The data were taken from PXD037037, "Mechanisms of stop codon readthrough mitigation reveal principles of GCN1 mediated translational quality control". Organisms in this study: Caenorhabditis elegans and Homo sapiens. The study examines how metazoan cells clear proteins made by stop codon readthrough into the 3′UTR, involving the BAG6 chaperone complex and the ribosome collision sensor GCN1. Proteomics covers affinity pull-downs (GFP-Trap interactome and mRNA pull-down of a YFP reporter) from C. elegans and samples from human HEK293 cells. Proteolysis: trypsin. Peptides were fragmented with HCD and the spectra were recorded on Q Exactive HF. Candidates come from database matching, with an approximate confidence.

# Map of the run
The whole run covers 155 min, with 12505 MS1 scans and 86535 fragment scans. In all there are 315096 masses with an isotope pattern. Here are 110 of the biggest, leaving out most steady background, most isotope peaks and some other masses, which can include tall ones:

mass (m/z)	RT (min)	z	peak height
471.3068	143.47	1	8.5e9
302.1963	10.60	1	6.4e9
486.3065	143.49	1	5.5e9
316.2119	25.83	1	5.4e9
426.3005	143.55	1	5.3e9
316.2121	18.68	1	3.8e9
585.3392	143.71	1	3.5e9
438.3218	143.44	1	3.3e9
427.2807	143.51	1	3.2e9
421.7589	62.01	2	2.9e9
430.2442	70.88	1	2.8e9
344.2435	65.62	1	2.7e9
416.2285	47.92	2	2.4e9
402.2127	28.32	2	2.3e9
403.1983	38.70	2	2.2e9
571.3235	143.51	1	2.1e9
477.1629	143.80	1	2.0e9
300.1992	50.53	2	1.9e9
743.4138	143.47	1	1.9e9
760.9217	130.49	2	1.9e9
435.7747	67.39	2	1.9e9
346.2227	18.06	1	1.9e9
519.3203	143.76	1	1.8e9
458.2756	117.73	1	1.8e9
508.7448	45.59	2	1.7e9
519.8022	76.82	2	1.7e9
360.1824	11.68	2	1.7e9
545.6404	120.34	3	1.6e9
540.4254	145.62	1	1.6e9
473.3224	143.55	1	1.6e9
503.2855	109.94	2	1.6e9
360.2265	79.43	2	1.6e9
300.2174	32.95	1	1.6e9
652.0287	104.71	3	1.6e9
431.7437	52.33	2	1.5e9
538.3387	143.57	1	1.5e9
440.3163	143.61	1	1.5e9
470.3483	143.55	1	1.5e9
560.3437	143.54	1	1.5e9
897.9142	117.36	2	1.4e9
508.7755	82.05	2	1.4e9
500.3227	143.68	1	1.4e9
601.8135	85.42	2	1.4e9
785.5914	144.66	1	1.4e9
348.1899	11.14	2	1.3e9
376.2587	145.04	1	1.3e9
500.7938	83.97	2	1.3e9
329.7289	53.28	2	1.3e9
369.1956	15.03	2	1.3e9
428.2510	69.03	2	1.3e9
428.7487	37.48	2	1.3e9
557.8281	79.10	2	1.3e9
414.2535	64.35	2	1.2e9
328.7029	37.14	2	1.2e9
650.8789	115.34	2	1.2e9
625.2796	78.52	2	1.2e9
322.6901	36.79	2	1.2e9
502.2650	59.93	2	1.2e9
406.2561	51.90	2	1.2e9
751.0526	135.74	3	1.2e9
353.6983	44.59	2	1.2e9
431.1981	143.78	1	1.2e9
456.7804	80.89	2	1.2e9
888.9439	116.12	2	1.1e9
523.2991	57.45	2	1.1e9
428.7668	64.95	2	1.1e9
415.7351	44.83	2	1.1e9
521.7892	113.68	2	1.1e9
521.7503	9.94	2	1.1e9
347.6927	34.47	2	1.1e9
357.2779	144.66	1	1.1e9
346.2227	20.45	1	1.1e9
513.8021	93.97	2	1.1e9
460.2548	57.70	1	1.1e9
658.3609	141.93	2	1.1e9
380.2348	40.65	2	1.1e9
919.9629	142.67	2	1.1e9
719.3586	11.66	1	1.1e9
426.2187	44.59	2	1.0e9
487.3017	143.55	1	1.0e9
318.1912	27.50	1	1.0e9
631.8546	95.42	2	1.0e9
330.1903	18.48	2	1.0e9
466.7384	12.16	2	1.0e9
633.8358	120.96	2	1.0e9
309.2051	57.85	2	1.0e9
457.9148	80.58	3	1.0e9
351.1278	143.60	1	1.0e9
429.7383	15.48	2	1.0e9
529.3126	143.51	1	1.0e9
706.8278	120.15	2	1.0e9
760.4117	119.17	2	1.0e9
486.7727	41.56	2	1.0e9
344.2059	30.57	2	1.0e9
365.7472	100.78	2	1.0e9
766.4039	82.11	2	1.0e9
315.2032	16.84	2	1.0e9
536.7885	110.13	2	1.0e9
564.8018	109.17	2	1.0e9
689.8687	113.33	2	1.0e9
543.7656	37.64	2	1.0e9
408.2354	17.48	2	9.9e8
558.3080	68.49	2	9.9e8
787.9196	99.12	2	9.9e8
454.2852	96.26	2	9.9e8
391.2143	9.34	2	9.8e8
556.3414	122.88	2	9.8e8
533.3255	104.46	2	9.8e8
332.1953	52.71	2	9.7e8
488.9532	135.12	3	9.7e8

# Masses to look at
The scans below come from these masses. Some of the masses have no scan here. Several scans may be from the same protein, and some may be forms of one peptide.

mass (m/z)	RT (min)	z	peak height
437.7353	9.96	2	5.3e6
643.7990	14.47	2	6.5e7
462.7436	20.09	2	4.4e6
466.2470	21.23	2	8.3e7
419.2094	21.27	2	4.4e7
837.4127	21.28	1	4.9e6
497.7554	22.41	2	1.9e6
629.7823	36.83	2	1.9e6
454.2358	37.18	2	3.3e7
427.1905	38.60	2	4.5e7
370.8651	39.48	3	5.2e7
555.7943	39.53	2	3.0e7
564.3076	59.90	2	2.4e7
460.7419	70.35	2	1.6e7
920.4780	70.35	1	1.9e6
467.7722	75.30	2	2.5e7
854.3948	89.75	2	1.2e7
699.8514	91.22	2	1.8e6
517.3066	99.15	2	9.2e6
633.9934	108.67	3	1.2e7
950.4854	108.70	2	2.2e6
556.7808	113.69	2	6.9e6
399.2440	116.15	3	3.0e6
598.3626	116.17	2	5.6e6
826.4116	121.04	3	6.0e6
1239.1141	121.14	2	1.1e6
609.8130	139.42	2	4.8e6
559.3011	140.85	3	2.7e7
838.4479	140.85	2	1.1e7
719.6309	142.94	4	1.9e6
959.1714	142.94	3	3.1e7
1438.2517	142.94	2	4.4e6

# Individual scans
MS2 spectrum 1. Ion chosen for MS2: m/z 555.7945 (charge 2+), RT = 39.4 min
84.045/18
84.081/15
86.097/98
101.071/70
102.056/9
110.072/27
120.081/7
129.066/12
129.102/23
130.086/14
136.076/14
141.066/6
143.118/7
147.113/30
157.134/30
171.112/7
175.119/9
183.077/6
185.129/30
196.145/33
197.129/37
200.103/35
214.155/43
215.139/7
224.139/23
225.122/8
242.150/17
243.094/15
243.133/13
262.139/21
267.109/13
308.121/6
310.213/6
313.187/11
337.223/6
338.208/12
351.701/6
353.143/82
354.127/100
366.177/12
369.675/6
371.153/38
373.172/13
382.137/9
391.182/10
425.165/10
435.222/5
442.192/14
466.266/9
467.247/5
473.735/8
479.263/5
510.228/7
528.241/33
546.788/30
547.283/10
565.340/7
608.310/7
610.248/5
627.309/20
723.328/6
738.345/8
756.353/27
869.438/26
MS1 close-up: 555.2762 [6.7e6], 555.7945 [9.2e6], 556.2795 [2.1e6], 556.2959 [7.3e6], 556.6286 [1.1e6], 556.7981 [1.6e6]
Proposed sequence: QLIEVHEDK, probability 0.99
From: long-chain-fatty-acid--CoA ligase (acs-4, Q20121)
Interpreted peaks: 86.097 (imm(L/I)), 101.071 (a1), 214.155 (a2), 528.241 (y4), 147.113 (y1), 546.788 (parent-H2O(2+)), 756.353 (y6), 110.072 (imm(H)), 869.438 (y7), 129.102 (y1-H2O), 224.139 (b2-H2O), 262.139 (y2), 627.309 (y5), 84.045 (imm(E-H2O)), 242.150 (b2), 84.081 (imm(K-NH3)), 130.086 (y1-NH3), 373.172 (y3-H2O), 267.109 (int. HE), 243.133 (int. IE), 366.177 (int. EVH), 338.208 (b3-NH3), 547.283 (parent-NH3(2+)), 391.182 (y3), 382.137 (int. HED), 102.056 (imm(E)), 466.266 (b4-H2O), 473.735 (b8-H2O(2+)), 738.345 (y6-H2O), 225.122 (b2-NH3), 565.340 (b5-H2O), 215.139 (int. IE-CO), 510.228 (y4-H2O), 351.701 (b6-H2O(2+)), 369.675 (y6-H2O(2+)), 337.223 (b3-H2O), 479.263 (int. IEVH), 435.222 (y7(2+)), 467.247 (b4-NH3)

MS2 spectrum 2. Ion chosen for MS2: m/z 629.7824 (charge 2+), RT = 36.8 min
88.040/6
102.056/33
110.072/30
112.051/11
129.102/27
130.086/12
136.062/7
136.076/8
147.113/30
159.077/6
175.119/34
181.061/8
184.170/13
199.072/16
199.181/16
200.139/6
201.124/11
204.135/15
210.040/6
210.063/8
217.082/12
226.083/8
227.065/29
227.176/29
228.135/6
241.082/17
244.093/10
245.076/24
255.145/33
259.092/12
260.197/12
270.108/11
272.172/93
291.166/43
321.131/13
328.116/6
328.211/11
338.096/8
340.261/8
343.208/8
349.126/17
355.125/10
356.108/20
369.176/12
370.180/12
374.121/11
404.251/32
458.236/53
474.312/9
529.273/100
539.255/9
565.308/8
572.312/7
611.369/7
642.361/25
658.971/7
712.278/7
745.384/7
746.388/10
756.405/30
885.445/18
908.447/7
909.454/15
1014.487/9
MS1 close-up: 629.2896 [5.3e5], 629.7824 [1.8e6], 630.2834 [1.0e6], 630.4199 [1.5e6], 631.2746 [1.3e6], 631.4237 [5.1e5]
Proposed sequence: EDEENIAGEPR, probability 0.99
From: Condensin complex subunit dpy-26 (dpy-26, G5EGE9)
Interpreted peaks: 529.273 (y5), 272.172 (y2), 458.236 (y4), 175.119 (y1), 102.056 (a1), 255.145 (y2-NH3), 756.405 (y7), 227.065 (b2-H2O), 642.361 (y6), 245.076 (b2), 356.108 (b3-H2O), 885.445 (y8), 241.082 (int. EE-H2O), 217.082 (a2), 259.092 (int. EE), 374.121 (b3), 244.093 (int. EN), 1014.487 (y9), 226.083 (int. EN-H2O), 712.278 (b6-H2O), 200.139 (int. NI-CO), 88.040 (imm(D)), 228.135 (int. NI)

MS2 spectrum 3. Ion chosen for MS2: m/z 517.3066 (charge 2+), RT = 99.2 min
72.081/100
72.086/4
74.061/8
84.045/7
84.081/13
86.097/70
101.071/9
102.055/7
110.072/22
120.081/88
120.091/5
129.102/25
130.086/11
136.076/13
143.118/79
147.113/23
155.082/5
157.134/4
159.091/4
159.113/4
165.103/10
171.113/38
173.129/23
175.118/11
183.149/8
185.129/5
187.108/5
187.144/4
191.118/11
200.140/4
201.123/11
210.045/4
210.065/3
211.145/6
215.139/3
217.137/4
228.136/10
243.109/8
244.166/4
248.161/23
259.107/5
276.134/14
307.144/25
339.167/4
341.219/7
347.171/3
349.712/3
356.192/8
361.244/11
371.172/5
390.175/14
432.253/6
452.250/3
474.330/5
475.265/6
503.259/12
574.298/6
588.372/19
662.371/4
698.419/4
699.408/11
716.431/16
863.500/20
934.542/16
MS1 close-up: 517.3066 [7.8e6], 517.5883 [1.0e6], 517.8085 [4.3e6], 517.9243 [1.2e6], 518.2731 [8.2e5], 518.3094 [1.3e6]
Proposed sequence: VAFQNLITK, probability 0.99
From: Serine protease K12H4.7 (CELE_F19C7.2, Q19589)
Interpreted peaks: 72.081 (imm(V)), 120.081 (imm(F)), 143.118 (a2), 86.097 (imm(L/I)), 171.113 (b2), 129.102 (y1-H2O), 147.113 (y1), 248.161 (y2), 863.500 (y7), 588.372 (y5), 934.542 (y8), 716.431 (y6), 276.134 (int. FQ), 390.175 (int. FQN), 84.081 (imm(K-NH3)), 503.259 (int. FQNL), 699.408 (y6-NH3), 361.244 (y3), 130.086 (y1-NH3), 228.136 (int. NL), 101.071 (imm(Q)), 243.109 (int. QN), 74.061 (imm(T)), 356.192 (int. QNL), 84.045 (imm(Q-NH3)), 341.219 (int. NLI), 432.253 (y7(2+)), 474.330 (y4), 187.144 (int. IT-CO), 200.140 (int. NL-CO), 698.419 (y6-H2O), 215.139 (int. IT), 349.712 (y6-H2O(2+)), 347.171 (int. AFQ)

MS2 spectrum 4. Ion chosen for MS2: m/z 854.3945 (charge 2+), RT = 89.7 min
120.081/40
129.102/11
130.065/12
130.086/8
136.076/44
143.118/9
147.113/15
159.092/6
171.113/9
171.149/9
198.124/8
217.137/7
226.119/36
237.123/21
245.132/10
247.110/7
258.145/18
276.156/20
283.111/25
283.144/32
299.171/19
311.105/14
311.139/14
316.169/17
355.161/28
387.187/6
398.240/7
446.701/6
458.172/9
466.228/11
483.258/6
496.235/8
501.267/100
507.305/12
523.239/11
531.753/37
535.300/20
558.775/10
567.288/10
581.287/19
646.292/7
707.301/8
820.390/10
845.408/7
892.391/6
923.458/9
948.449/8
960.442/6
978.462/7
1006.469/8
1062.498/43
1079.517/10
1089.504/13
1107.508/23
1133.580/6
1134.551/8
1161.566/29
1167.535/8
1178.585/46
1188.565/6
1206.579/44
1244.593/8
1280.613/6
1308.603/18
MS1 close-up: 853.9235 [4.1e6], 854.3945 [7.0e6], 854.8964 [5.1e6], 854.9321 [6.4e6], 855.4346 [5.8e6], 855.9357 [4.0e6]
Proposed sequence: AVQVHPDSNNVM(+15.99)YFA, probability 0.99
From: Protein argonaute-1 (alg-2, O16720)
Interpreted peaks: 136.076 (imm(Y)), 1062.498 (b10), 120.081 (imm(F)), 531.753 (b10(2+)), 1161.566 (b11), 237.123 (y2), 535.300 (b5), 299.171 (b3), 581.287 (b11(2+)), 1308.603 (b12), 507.305 (a5), 523.239 (b10-NH3(2+)), 143.118 (a2), 171.113 (b2), 458.172 (int. M(+15.99)YF), 948.449 (b9), 398.240 (b4), 646.292 (y5)
Probable second peptide in the scan: MLALIDEPSTGEHAPK [z=2] - 147.113 (y1), 245.132 (b2), 316.169 (b3), 923.458 (y9), 1167.535 (y11), 1280.613 (y12)

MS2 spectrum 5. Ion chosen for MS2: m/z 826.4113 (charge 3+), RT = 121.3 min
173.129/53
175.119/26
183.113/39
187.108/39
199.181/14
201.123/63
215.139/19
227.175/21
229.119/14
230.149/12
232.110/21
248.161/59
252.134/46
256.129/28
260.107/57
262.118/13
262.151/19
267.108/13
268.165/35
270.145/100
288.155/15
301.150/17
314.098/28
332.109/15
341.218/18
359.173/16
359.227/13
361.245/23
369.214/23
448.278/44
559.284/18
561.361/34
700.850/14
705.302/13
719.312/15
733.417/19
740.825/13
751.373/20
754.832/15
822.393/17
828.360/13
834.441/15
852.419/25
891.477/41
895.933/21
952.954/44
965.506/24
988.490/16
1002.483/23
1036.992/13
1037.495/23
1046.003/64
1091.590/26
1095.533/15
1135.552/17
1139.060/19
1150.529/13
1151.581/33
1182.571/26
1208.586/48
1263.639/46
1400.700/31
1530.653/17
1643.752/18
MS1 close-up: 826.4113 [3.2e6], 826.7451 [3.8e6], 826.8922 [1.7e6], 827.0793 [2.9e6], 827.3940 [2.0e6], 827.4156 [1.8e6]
Proposed sequence: LSSVSVNFNEHGDSLGTGDISLTK, probability 0.99
From: Chromatin target of PRMT1 protein C-terminal domain-containing protein (aly-3, Q21559)
Interpreted peaks: 270.145 (b3-H2O), 1046.003 (y20(2+)), 201.123 (b2), 248.161 (y2), 173.129 (a2), 1263.639 (y13), 952.954 (y18(2+)), 448.278 (y4), 891.477 (y9), 187.108 (int. SV), 183.113 (b2-H2O), 561.361 (y5), 1400.700 (y14), 1182.571 (y23(2+)), 1091.590 (y11), 369.214 (b4-H2O), 1037.495 (y20-NH3(2+)), 361.245 (y3), 1002.483 (y19(2+)), 895.933 (y17(2+)), 733.417 (y7), 215.139 (int. LT), 1139.060 (y22(2+)), 1643.752 (b16), 301.150 (int. SVN), 822.393 (b16(2+)), 1095.533 (y21(2+)), 834.441 (b8), 288.155 (b3), 229.119 (int. DI), 700.850 (y14(2+)), 1036.992 (y20-H2O(2+)), 267.108 (int. EH), 262.118 (int. NF), 230.149 (y2-H2O)

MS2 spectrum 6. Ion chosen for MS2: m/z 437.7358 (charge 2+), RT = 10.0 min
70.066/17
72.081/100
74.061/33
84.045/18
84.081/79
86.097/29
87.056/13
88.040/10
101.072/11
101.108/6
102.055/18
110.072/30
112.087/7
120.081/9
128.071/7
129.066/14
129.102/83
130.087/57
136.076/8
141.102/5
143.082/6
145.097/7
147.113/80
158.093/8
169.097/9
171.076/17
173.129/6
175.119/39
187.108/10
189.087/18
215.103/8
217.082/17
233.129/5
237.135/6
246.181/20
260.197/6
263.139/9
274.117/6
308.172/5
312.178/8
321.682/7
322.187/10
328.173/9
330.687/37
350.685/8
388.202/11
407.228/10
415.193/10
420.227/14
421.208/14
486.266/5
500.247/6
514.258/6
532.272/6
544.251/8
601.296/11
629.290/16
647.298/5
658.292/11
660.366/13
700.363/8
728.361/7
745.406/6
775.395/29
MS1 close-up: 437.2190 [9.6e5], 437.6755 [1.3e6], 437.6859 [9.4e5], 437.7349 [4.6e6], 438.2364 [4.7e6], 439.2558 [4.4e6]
Proposed sequence: VDEREVK, probability 0.65
From: Probable V-type proton ATPase subunit H 2 (vha-15, Q22494), if the peptide is right
Interpreted peaks: 72.081 (imm(V)), 129.102 (y1-H2O), 147.113 (y1), 84.081 (imm(K-NH3)), 130.087 (y1-NH3), 330.687 (y5(2+)), 775.395 (y6), 246.181 (y2), 84.045 (imm(E-H2O)), 102.055 (imm(E)), 629.290 (b5), 660.366 (y5), 601.296 (a5), 388.202 (y6(2+)), 187.108 (a2), 415.193 (int. ERE), 88.040 (imm(D)), 215.103 (b2), 700.363 (a6), 321.682 (y5-H2O(2+)), 728.361 (b6), 112.087 (imm(R-NH3)), 514.258 (int. EREV), 101.108 (imm(K)), 500.247 (b4)

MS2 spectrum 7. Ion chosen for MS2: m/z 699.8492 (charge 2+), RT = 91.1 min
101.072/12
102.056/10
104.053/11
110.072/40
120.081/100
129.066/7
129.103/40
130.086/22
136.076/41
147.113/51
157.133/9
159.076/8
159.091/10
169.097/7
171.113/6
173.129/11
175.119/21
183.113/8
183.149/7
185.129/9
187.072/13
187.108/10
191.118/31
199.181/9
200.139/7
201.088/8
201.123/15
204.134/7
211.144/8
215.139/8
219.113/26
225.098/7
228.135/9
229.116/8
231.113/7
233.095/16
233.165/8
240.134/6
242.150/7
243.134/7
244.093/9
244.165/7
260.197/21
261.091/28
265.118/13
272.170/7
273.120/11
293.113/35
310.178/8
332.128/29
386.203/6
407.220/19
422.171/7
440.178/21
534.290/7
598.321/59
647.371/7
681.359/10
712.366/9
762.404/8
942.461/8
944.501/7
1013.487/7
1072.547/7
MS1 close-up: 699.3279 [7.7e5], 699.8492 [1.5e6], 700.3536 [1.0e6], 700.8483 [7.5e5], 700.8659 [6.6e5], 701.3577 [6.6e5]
Proposed sequence: MEALELNPPAEGK, probability 0.98
From: Serine/threonine-protein phosphatase 2A regulatory subunit pptr-1 (pptr-1, O18178)
Interpreted peaks: 598.321 (y6), 147.113 (y1), 129.103 (y1-H2O), 332.128 (b3), 261.091 (b2), 130.086 (y1-NH3), 233.095 (a2), 104.053 (imm(M)), 187.108 (y2-NH3), 102.056 (imm(E)), 712.366 (y7), 534.290 (y10(2+)), 204.134 (y2), 386.203 (y4-H2O)

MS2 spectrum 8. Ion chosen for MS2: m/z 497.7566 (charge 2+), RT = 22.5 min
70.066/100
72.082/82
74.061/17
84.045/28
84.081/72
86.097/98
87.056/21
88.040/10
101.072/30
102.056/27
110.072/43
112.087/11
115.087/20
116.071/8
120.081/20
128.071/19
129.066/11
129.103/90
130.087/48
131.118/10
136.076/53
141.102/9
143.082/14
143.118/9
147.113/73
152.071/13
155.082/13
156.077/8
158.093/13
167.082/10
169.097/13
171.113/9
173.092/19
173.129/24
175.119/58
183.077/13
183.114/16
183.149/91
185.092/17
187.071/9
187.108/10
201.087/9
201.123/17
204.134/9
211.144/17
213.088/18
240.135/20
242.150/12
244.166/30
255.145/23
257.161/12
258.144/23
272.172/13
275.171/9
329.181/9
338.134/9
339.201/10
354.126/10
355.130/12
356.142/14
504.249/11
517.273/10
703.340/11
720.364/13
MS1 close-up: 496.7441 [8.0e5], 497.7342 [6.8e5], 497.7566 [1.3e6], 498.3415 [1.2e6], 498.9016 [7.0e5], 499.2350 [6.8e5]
Proposed sequence: PIQM(+15.99)AYQK, probability 0.40
From: long-chain-fatty-acid--CoA ligase (acs-4, Q20121), if the peptide is right
Interpreted peaks: 70.066 (imm(P)), 86.097 (imm(L/I)), 183.149 (a2), 129.103 (y1-H2O), 147.113 (y1), 84.081 (imm(K-NH3)), 136.076 (imm(Y)), 130.087 (y1-NH3), 101.072 (imm(Q)), 84.045 (imm(Q-NH3)), 258.144 (y2-NH3), 211.144 (b2), 720.364 (y6-CH4SO), 257.161 (y2-H2O), 339.201 (b3), 275.171 (y2)

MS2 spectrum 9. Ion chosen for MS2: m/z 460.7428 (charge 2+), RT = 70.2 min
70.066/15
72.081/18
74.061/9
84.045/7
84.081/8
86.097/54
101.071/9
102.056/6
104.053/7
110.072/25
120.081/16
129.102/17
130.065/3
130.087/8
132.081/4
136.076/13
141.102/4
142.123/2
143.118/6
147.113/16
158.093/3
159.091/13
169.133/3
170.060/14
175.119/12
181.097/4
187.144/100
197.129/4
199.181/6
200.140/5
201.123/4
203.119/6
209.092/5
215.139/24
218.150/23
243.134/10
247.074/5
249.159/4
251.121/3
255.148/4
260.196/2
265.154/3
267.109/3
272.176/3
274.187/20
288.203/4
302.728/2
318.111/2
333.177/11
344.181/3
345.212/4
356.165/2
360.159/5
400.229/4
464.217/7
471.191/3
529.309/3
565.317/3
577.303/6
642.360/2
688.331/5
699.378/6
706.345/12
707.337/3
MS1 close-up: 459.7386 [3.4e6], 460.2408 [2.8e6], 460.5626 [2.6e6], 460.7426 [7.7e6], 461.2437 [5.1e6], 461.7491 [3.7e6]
Proposed sequence: TLELMDAK, probability 0.99
From: Probable V-type proton ATPase subunit H 2 (vha-15, Q22494)
Interpreted peaks: 187.144 (a2), 86.097 (imm(L/I)), 215.139 (b2), 218.150 (y2), 129.102 (y1-H2O), 147.113 (y1), 706.345 (y6), 333.177 (y3), 243.134 (int. LE), 74.061 (a1), 84.081 (imm(K-NH3)), 130.087 (y1-NH3), 84.045 (imm(E-H2O)), 464.217 (y4), 104.053 (imm(M)), 577.303 (y5), 102.056 (imm(E)), 688.331 (y6-H2O), 247.074 (int. MD), 200.140 (y2-H2O), 360.159 (int. LMD), 197.129 (b2-H2O), 201.123 (y2-NH3), 344.181 (b3), 318.111 (int. MDA)

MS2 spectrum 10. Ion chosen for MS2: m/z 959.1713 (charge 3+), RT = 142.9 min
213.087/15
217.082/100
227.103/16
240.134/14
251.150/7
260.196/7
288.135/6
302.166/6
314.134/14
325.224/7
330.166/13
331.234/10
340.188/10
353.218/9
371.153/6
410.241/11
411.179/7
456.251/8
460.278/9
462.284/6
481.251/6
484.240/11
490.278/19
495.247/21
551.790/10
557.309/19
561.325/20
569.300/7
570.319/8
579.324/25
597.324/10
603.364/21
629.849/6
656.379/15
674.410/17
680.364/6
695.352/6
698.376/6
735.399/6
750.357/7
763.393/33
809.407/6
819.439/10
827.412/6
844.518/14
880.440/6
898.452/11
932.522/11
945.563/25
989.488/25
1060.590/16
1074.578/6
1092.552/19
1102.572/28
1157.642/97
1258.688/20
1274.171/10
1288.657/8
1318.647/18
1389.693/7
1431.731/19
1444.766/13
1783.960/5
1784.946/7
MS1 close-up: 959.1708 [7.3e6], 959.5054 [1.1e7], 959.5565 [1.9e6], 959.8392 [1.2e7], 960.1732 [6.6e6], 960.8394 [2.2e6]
Proposed sequence: SEIPAAIHLC(+57.02)PEIWTPDTGLLTEALK, probability 0.99
From: long-chain-fatty-acid--CoA ligase (acs-4, Q20121)
Interpreted peaks: 217.082 (b2), 1157.642 (y11), 945.563 (y9), 579.324 (y11(2+)), 603.364 (int. PAAIHL), 1258.688 (y12), 561.325 (y5), 490.278 (int. PAAIH), 1431.731 (b13), 1092.552 (b10), 1318.647 (b12), 674.410 (y6), 227.103 (int. PE), 1060.590 (y10), 213.087 (int. PD), 240.134 (int. PAA), 844.518 (y8), 314.134 (int. TPD), 330.166 (b3), 1444.766 (y13), 484.240 (int. PDTGL), 932.522 (b9), 340.188 (int. EIP), 331.234 (y3), 819.439 (b8), 597.324 (int. PDTGLL), 353.218 (int. IPAA), 460.278 (y4), 570.319 (y11-H2O(2+)), 251.150 (int. IH), 260.196 (y2), 569.300 (b6), 411.179 (int. HLC(+57.02)), 629.849 (y12(2+)), 288.135 (int. WT), 809.407 (b14(2+)), 1783.960 (y16)

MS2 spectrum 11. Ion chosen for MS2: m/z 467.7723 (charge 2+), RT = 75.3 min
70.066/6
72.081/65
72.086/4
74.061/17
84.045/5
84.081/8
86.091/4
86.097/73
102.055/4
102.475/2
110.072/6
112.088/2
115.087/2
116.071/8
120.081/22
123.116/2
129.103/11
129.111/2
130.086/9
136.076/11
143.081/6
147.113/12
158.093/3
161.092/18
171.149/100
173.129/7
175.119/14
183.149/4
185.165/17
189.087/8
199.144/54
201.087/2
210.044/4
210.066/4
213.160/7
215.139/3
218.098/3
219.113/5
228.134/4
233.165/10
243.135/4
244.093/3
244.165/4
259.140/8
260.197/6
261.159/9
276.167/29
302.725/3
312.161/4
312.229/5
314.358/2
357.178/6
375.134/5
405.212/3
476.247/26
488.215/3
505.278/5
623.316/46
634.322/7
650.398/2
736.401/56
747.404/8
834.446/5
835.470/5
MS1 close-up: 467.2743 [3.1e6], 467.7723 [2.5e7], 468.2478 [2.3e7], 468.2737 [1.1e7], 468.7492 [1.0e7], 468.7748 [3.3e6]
Proposed sequence: VVIFAETR, probability 0.99
From: long-chain-fatty-acid--CoA ligase (acs-4, Q20121)
Interpreted peaks: 171.149 (a2), 86.097 (imm(L/I)), 72.081 (imm(V)), 736.401 (y6), 199.144 (b2), 623.316 (y5), 276.167 (y2), 476.247 (y4), 120.081 (imm(F)), 185.165 (int. VI-CO), 74.061 (imm(T)), 175.119 (y1), 233.165 (int. IF-CO), 261.159 (int. IF), 259.140 (y2-NH3), 213.160 (int. VI), 835.470 (y7), 219.113 (int. FA), 312.229 (b3), 84.045 (imm(E-H2O)), 312.161 (y5(2+)), 102.055 (imm(E)), 405.212 (y3), 158.093 (y1-NH3), 112.088 (imm(R-NH3)), 201.087 (int. AE)
Probable second peptide in the scan: TSLENMIK [z=2] - 147.113 (y1), 189.087 (b2), 260.197 (y2), 505.278 (y4), 634.322 (y5), 747.404 (y6), 834.446 (y7)

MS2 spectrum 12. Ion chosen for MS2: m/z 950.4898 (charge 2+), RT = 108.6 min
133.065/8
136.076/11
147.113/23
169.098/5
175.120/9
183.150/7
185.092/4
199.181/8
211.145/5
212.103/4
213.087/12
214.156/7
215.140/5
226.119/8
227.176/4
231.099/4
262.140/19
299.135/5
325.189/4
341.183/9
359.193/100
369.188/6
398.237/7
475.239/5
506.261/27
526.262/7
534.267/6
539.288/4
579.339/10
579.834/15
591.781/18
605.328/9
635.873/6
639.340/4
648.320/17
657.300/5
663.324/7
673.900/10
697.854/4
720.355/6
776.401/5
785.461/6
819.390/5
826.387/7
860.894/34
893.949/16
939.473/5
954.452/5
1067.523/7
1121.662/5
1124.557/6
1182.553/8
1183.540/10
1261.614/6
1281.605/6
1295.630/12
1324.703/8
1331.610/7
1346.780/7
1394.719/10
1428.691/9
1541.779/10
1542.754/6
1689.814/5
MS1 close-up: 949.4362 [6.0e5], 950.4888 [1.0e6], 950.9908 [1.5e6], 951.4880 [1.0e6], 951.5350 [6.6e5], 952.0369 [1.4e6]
Proposed sequence: IPGGSVQHYQIDVFPDK, probability 0.99
From: Protein argonaute-1 (alg-2, O16720)
Interpreted peaks: 359.193 (y3), 506.261 (y4), 147.113 (y1), 262.140 (y2), 648.320 (b12(2+)), 893.949 (y16(2+)), 1295.630 (b12), 213.087 (int. PD), 136.076 (imm(Y)), 1541.779 (b14), 1394.719 (b13), 341.183 (y3-H2O), 605.328 (y5), 526.262 (int. PGGSVQ), 1067.523 (b10), 183.150 (a2), 1124.557 (y9), 534.267 (b10(2+)), 1261.614 (y10), 720.355 (y6), 299.135 (int. PGGS), 1689.814 (y15), 776.401 (b8), 211.145 (b2), 939.473 (b9), 212.103 (int. PGG), 185.092 (int. PD-CO), 639.340 (b7), 325.189 (b4), 697.854 (b13(2+))

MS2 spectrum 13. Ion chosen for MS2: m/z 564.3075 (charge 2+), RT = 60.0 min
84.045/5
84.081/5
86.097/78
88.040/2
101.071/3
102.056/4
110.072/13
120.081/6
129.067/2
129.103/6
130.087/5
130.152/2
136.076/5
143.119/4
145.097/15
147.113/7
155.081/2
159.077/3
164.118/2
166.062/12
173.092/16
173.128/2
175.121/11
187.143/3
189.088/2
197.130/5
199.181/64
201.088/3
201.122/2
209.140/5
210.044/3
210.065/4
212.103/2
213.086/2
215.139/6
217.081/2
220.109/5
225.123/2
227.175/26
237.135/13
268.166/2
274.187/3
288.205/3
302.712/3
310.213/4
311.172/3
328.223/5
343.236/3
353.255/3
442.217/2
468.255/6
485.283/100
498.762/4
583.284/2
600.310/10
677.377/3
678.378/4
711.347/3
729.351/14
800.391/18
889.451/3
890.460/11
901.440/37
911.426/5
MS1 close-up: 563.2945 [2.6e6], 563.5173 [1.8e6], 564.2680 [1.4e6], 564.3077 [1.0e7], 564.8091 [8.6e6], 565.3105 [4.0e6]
Proposed sequence: LLTAEDPNVR, probability 0.99
From: Probable V-type proton ATPase subunit H 2 (vha-15, Q22494)
Interpreted peaks: 485.283 (y4), 86.097 (imm(L/I)), 199.181 (a2), 901.440 (y8), 227.175 (b2), 800.391 (y7), 173.092 (int. TA), 145.097 (int. TA-CO), 729.351 (y6), 175.121 (y1), 600.310 (y5), 215.139 (int. LT), 468.255 (y4-NH3), 84.045 (imm(E-H2O)), 328.223 (b3), 197.130 (int. LT-H2O), 102.056 (imm(E)), 498.762 (y9-H2O(2+)), 310.213 (b3-H2O), 187.143 (int. LT-CO), 274.187 (y2), 201.088 (int. AE), 311.172 (int. PNV), 711.347 (y6-H2O), 442.217 (y8-H2O(2+)), 583.284 (y5-NH3), 155.081 (int. TA-H2O), 213.086 (int. DP), 88.040 (imm(D)), 212.103 (int. PN)

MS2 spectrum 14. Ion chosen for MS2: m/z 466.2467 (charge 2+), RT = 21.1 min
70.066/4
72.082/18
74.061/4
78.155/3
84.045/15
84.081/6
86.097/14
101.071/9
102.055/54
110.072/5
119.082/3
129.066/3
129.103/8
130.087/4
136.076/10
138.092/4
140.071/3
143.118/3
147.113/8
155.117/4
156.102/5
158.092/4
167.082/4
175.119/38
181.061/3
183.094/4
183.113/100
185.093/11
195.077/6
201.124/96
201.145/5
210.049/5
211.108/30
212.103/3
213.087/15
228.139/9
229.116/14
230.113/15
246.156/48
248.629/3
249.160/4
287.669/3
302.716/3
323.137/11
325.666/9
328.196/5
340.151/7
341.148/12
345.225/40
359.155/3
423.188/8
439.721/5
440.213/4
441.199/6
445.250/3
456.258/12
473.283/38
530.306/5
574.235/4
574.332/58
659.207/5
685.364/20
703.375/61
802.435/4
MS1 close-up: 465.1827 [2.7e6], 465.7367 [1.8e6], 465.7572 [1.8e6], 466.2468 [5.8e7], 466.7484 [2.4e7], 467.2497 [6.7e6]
Proposed sequence: EVETQVAR, probability 0.99
From: long-chain-fatty-acid--CoA ligase (acs-4, Q20121)
Interpreted peaks: 201.124 (a2), 703.375 (y6), 574.332 (y5), 102.055 (a1), 246.156 (y2), 345.225 (y3), 175.119 (y1), 473.283 (y4), 211.108 (b2-H2O), 685.364 (y6-H2O), 72.082 (imm(V)), 230.113 (int. TQ), 84.045 (imm(E-H2O)), 229.116 (b2), 341.148 (int. ETQ-H2O), 456.258 (y4-NH3), 101.071 (imm(Q)), 340.151 (b3-H2O), 441.199 (b4-H2O), 328.196 (y3-NH3), 74.061 (imm(T)), 802.435 (y7), 158.092 (y1-NH3), 359.155 (int. ETQ), 287.669 (y5(2+)), 212.103 (int. TQ-H2O)

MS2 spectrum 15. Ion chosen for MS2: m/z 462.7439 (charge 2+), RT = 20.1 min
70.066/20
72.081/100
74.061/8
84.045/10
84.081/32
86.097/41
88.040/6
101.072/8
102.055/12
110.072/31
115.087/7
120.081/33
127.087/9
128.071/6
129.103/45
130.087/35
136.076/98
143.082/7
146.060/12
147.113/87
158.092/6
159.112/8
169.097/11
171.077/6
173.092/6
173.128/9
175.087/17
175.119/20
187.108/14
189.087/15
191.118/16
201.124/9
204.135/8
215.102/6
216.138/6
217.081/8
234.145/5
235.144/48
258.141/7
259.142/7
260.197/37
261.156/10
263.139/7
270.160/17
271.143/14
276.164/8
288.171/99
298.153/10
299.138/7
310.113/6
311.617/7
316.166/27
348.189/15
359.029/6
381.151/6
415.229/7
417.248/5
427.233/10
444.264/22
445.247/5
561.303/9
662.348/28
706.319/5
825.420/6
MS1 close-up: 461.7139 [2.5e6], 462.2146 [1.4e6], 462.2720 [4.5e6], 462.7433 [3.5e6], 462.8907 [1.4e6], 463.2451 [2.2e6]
Proposed sequence: VYTVNSGGK, probability 0.99
From: Amino acid transporter transmembrane domain-containing protein (CELE_Y18D10A.23, Q9XW19)
Interpreted peaks: 72.081 (imm(V)), 136.076 (imm(Y)), 147.113 (y1), 235.144 (a2), 129.103 (y1-H2O), 130.087 (y1-NH3), 84.081 (imm(K-NH3)), 662.348 (y7), 348.189 (y4), 187.108 (y2-NH3), 261.156 (y3), 561.303 (y6), 204.135 (y2), 74.061 (imm(T)), 263.139 (b2), 825.420 (y8), 445.247 (b4-H2O)

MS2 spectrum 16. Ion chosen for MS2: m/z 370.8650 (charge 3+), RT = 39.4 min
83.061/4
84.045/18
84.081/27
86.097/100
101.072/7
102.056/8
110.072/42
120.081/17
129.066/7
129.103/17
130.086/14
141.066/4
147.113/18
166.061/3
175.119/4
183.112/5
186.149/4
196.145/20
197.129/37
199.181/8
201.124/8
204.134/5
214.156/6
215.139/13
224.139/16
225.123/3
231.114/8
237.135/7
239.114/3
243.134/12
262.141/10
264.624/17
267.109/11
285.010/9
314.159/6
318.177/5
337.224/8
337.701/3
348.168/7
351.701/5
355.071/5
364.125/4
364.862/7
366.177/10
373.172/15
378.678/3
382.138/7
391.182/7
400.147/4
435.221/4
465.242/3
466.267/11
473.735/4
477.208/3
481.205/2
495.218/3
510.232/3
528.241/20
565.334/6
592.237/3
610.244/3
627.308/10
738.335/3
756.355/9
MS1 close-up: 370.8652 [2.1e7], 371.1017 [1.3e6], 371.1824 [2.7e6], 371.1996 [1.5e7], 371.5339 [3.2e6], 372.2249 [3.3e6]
Same neutral mass as scan 1, at another charge and at about the same time. Recurring here: scan 1's y1, y2, y3, y4, y5, y6 and y7(2+).
Proposed sequence: QLIEVHEDK, probability 0.99
From: long-chain-fatty-acid--CoA ligase (acs-4, Q20121)
Interpreted peaks: 86.097 (imm(L/I)), 110.072 (imm(H)), 84.081 (imm(K-NH3)), 528.241 (y4), 84.045 (imm(E-H2O)), 147.113 (y1), 264.624 (y4(2+)), 129.103 (y1-H2O), 224.139 (b2-H2O), 373.172 (y3-H2O), 130.086 (y1-NH3), 215.139 (int. IE-CO), 243.134 (int. IE), 466.267 (b4-H2O), 267.109 (int. HE), 262.141 (y2), 366.177 (int. EVH), 627.308 (y5), 756.355 (y6), 102.056 (imm(E)), 337.224 (b3-H2O), 237.135 (int. VH), 391.182 (y3), 101.072 (a1), 348.168 (int. EVH-H2O), 364.862 (parent-H2O(3+)), 382.138 (int. HED), 314.159 (y5(2+)), 214.156 (a2), 565.334 (b5-H2O), 351.701 (b6-H2O(2+)), 435.221 (y7(2+)), 473.735 (b8-H2O(2+)), 364.125 (int. HED-H2O), 378.678 (y6(2+)), 225.123 (b2-NH3), 495.218 (int. EVHE), 738.335 (y6-H2O), 239.114 (int. HE-CO), 510.232 (y4-H2O), 481.205 (int. VHED)

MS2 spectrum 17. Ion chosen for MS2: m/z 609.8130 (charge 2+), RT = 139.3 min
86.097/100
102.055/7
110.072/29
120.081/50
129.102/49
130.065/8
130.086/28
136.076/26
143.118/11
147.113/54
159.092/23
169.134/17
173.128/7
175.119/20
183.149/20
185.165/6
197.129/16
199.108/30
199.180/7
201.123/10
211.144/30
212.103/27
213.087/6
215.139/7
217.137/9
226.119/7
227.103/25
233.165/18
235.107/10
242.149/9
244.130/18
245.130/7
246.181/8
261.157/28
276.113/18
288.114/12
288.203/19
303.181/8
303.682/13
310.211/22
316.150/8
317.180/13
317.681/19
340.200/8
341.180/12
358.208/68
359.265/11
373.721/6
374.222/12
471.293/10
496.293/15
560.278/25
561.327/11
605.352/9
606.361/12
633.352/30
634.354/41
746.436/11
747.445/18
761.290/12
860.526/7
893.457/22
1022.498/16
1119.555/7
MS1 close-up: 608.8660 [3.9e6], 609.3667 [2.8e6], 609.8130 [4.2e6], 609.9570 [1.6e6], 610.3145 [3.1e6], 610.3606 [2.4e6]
Proposed sequence: not identified

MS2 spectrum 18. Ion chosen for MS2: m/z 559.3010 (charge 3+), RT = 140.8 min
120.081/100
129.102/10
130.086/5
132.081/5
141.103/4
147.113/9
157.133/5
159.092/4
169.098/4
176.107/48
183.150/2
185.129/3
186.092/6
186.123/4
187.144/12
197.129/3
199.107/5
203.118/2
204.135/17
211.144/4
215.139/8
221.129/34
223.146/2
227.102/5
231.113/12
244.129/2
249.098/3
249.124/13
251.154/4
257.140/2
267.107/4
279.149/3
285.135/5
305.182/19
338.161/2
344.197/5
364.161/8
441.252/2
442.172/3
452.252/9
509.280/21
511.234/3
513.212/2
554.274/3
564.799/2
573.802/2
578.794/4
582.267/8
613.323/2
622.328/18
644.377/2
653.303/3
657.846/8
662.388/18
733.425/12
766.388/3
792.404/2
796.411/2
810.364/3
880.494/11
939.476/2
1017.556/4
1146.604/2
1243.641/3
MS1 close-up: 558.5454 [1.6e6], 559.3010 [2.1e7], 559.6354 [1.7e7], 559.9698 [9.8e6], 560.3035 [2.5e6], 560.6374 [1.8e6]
Proposed sequence: FTLAPEHFAPLFTGK, probability 0.99
From: Hydroxysteroid dehydrogenase-like protein 2 (dhs-6, Q09979)
Interpreted peaks: 120.081 (imm(F)), 221.129 (a2), 509.280 (y9(2+)), 305.182 (y3), 662.388 (y6), 622.328 (y11(2+)), 204.135 (y2), 249.124 (b2), 231.113 (b2-H2O), 733.425 (y7), 187.144 (int. TL-CO), 880.494 (y8), 129.102 (y1-H2O), 147.113 (y1), 452.252 (y4), 582.267 (int. PEHFA), 364.161 (int. PEH), 215.139 (int. TL), 657.846 (y12(2+)), 285.135 (int. HF), 227.102 (int. PE), 344.197 (b3-H2O), 130.086 (y1-NH3), 157.133 (int. LA-CO), 199.107 (int. PE-CO), 169.098 (int. AP), 1017.556 (y9), 267.107 (int. EH), 186.123 (y2-H2O), 141.103 (int. AP-CO), 211.144 (int. PL), 511.234 (int. PEHF), 1243.641 (y11), 197.129 (int. TL-H2O), 185.129 (int. LA), 249.098 (int. EH-H2O), 644.377 (y6-H2O), 257.140 (int. HF-CO), 573.802 (y10(2+)), 613.323 (y11-H2O(2+)), 564.799 (y10-H2O(2+)), 183.150 (int. PL-CO), 1146.604 (y10)

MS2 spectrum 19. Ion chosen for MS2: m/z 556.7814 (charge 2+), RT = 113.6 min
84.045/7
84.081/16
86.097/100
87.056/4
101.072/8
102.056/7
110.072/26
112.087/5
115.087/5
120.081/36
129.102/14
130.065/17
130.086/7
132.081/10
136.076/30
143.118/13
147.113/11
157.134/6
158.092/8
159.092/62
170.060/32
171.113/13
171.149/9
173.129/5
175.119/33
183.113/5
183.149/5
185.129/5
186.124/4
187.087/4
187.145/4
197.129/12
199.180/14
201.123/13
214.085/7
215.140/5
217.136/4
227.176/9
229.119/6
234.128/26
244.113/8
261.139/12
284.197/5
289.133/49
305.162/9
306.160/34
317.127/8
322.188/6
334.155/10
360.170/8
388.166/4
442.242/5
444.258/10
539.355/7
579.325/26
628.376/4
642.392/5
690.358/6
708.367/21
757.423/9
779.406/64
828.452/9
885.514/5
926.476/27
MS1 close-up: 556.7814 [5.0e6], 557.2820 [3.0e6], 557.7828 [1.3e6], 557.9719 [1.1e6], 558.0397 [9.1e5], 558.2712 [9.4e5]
Proposed sequence: WFAEGTVFR, probability 0.99
From: Cytosolic purine 5'-nucleotidase (ntfc-1, Q95X21)
Interpreted peaks: 779.406 (y7), 159.092 (imm(W)), 120.081 (imm(F)), 306.160 (a2), 175.119 (y1), 926.476 (y8), 579.325 (y5), 708.367 (y6), 334.155 (b2), 305.162 (y2-NH3), 158.092 (y1-NH3), 102.056 (imm(E)), 84.045 (imm(E-H2O)), 690.358 (y6-H2O), 322.188 (y2), 112.087 (imm(R-NH3))

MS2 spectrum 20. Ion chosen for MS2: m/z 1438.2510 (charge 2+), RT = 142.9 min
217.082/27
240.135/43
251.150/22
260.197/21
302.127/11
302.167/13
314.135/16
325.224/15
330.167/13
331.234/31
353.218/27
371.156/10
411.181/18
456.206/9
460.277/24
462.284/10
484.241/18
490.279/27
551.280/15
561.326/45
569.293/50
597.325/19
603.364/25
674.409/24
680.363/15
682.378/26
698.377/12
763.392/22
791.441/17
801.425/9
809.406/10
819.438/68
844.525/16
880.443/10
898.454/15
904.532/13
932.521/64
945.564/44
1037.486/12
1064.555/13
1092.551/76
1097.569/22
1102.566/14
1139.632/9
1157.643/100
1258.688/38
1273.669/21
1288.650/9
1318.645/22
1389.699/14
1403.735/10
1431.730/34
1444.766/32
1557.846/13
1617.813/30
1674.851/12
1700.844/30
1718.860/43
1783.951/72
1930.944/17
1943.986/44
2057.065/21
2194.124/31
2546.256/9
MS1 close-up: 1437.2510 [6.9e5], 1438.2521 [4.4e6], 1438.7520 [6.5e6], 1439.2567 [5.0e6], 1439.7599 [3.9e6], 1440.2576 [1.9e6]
The same neutral mass as scan 10, at another charge and at about the same time. The peaks in common include that scan's y4, y5, y6, y9, y11, y12, y13 and y16.
Proposed sequence: SEIPAAIHLC(+57.02)PEIWTPDTGLLTEALK, probability 0.99
From: long-chain-fatty-acid--CoA ligase (acs-4, Q20121)
Interpreted peaks: 1157.643 (y11), 1092.551 (b10), 1783.951 (y16), 819.438 (b8), 932.521 (b9), 569.293 (b6), 561.326 (y5), 945.564 (y9), 1943.986 (y17), 1718.860 (b15), 240.135 (int. PAA), 1258.688 (y12), 1431.730 (b13), 1444.766 (y13), 2194.124 (y19), 331.234 (y3), 1700.844 (b15-H2O), 1617.813 (b14), 490.279 (int. PAAIH), 217.082 (b2), 353.218 (int. IPAA), 682.378 (b7), 603.364 (int. PAAIHL), 674.409 (y6), 460.277 (y4), 251.150 (int. IH), 1318.645 (b12), 1097.569 (y19(2+)), 260.197 (y2), 1273.669 (y23(2+)), 2057.065 (y18), 597.325 (int. PDTGLL), 484.241 (int. PDTGL), 411.181 (int. HLC(+57.02)), 791.441 (a8), 1930.944 (b17), 314.135 (int. TPD), 551.280 (b6-H2O), 1064.555 (a10), 330.167 (b3), 302.167 (a3), 1557.846 (y14), 371.156 (int. PDTG), 809.406 (b14(2+)), 1403.735 (a13), 1139.632 (y11-H2O), 801.425 (b8-H2O)

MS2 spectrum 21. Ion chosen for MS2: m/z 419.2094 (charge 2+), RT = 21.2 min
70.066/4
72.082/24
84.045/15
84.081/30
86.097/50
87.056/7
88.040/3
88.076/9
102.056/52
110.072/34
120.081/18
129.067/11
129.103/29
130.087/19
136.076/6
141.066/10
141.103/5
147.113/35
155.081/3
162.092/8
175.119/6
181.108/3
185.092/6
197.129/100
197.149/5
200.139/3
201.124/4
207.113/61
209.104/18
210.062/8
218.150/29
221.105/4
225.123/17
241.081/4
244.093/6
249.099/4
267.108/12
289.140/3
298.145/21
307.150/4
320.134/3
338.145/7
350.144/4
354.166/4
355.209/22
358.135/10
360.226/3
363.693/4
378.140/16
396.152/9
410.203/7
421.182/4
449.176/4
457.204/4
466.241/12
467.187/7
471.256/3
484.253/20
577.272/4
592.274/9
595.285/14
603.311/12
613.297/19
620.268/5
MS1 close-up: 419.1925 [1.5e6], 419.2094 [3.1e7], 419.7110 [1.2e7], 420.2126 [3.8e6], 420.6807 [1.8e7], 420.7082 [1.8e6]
Proposed sequence: (-17.03)-QLEEHAK, probability 0.99
From: long-chain-fatty-acid--CoA ligase (acs-4, Q20121)
Interpreted peaks: 197.129 (a2), 207.113 (b2-H2O), 102.056 (imm(E)), 86.097 (imm(L/I)), 147.113 (y1), 110.072 (imm(H)), 84.081 (imm(K-NH3)), 129.103 (y1-H2O), 218.150 (y2), 355.209 (y3), 298.145 (y5-H2O(2+)), 484.253 (y4), 613.297 (y5), 130.087 (y1-NH3), 209.104 (int. HA), 225.123 (b2), 378.140 (int. EEH-H2O), 84.045 (a1), 595.285 (y5-H2O), 466.241 (y4-H2O), 267.108 (int. EH), 396.152 (int. EEH), 592.274 (a5), 467.187 (int. EEHA), 338.145 (int. EHA), 410.203 (parent-H2O(2+)), 620.268 (b5), 249.099 (int. EH-H2O), 363.693 (y6(2+)), 307.150 (y5(2+)), 354.166 (b3), 201.124 (y2-NH3), 181.108 (int. HA-CO), 200.139 (y2-H2O), 320.134 (int. EHA-H2O)

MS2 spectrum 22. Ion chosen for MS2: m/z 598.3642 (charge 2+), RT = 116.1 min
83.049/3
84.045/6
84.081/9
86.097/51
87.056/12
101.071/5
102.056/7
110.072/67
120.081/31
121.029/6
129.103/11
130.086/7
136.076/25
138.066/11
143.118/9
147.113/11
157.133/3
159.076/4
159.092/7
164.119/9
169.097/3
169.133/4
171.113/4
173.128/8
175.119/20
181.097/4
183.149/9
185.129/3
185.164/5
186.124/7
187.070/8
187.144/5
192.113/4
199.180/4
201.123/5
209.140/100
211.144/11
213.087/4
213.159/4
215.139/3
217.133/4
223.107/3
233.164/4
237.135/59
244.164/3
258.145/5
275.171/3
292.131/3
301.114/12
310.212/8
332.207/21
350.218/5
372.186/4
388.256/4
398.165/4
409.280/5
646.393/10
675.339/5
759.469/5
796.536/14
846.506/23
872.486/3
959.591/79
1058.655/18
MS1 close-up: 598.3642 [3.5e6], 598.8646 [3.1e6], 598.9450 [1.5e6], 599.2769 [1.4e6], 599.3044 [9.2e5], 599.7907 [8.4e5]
Proposed sequence: HVLSLSGLLTR, probability 0.99
From: long-chain-fatty-acid--CoA ligase (acs-4, Q20121)
Interpreted peaks: 209.140 (a2), 959.591 (y9), 110.072 (imm(H)), 237.135 (b2), 86.097 (imm(L/I)), 846.506 (y8), 332.207 (b3-H2O), 175.119 (y1), 1058.655 (y10), 646.393 (y6), 143.118 (int. GL-CO), 173.128 (int. LS-CO), 759.469 (y7), 350.218 (b3), 258.145 (int. LSG), 187.144 (int. LT-CO), 185.164 (int. VL-CO), 201.123 (int. LS), 171.113 (int. GL), 213.159 (int. VL), 215.139 (int. LT)

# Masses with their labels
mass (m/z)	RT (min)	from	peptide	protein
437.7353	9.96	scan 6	VDEREVK (uncertain)	vha-15, if the peptide is right
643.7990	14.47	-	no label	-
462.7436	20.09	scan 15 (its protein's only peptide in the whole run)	VYTVNSGGK	Amino acid transporter transmembrane domain-containing protein (Q9XW19) (rests on one peptide)
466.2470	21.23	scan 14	EVETQVAR	acs-4
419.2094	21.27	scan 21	(-17.03)-QLEEHAK	acs-4
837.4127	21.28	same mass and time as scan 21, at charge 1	(-17.03)-QLEEHAK	acs-4
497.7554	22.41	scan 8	PIQM(+15.99)AYQK (only a guess)	acs-4, if the peptide is right
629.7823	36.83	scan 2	EDEENIAGEPR	dpy-26
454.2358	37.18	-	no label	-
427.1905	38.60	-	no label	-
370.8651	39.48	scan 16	QLIEVHEDK	acs-4
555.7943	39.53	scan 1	QLIEVHEDK	acs-4
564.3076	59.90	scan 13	LLTAEDPNVR	vha-15
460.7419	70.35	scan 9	TLELMDAK	vha-15
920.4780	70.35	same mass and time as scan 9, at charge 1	TLELMDAK	vha-15
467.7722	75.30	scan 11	VVIFAETR	acs-4
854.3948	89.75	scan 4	AVQVHPDSNNVM(+15.99)YFA	alg-2
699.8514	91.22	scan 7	MEALELNPPAEGK	pptr-1
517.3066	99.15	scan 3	VAFQNLITK	Serine protease K12H4.7 (Q19589)
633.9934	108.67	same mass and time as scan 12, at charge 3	IPGGSVQHYQIDVFPDK	alg-2
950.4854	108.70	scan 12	IPGGSVQHYQIDVFPDK	alg-2
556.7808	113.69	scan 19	WFAEGTVFR	ntfc-1
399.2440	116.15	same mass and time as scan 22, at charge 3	HVLSLSGLLTR	acs-4
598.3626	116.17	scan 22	HVLSLSGLLTR	acs-4
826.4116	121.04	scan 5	LSSVSVNFNEHGDSLGTGDISLTK	aly-3
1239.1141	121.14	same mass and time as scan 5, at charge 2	LSSVSVNFNEHGDSLGTGDISLTK	aly-3
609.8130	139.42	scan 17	no label	-
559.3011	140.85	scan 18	FTLAPEHFAPLFTGK	dhs-6
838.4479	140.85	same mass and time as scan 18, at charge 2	FTLAPEHFAPLFTGK	dhs-6
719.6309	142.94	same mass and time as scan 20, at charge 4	SEIPAAIHLC(+57.02)PEIWTPDTGLLTEALK	acs-4
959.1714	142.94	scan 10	SEIPAAIHLC(+57.02)PEIWTPDTGLLTEALK	acs-4
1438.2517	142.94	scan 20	SEIPAAIHLC(+57.02)PEIWTPDTGLLTEALK	acs-4

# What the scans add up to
- Scans 1, 10, 11, 14, 16, 20, 21 and 22: 6 peptides of long-chain-fatty-acid--CoA ligase (acs-4, Q20121). These scans cover residues 116-124, 146-153, 170-177, 265-275, 669-675 and 682-707 of its 731 residues. Scan 8 may belong here too.
- Scans 4 and 12: 2 peptides of Protein argonaute-1 (alg-2, O16720). These scans cover residues 88-104 and 896-910 of its 910 residues.
- Scans 9 and 13: 2 peptides of Probable V-type proton ATPase subunit H 2 (vha-15, Q22494). These scans cover residues 304-311 and 427-436 of its 470 residues. Scan 6 may belong here too.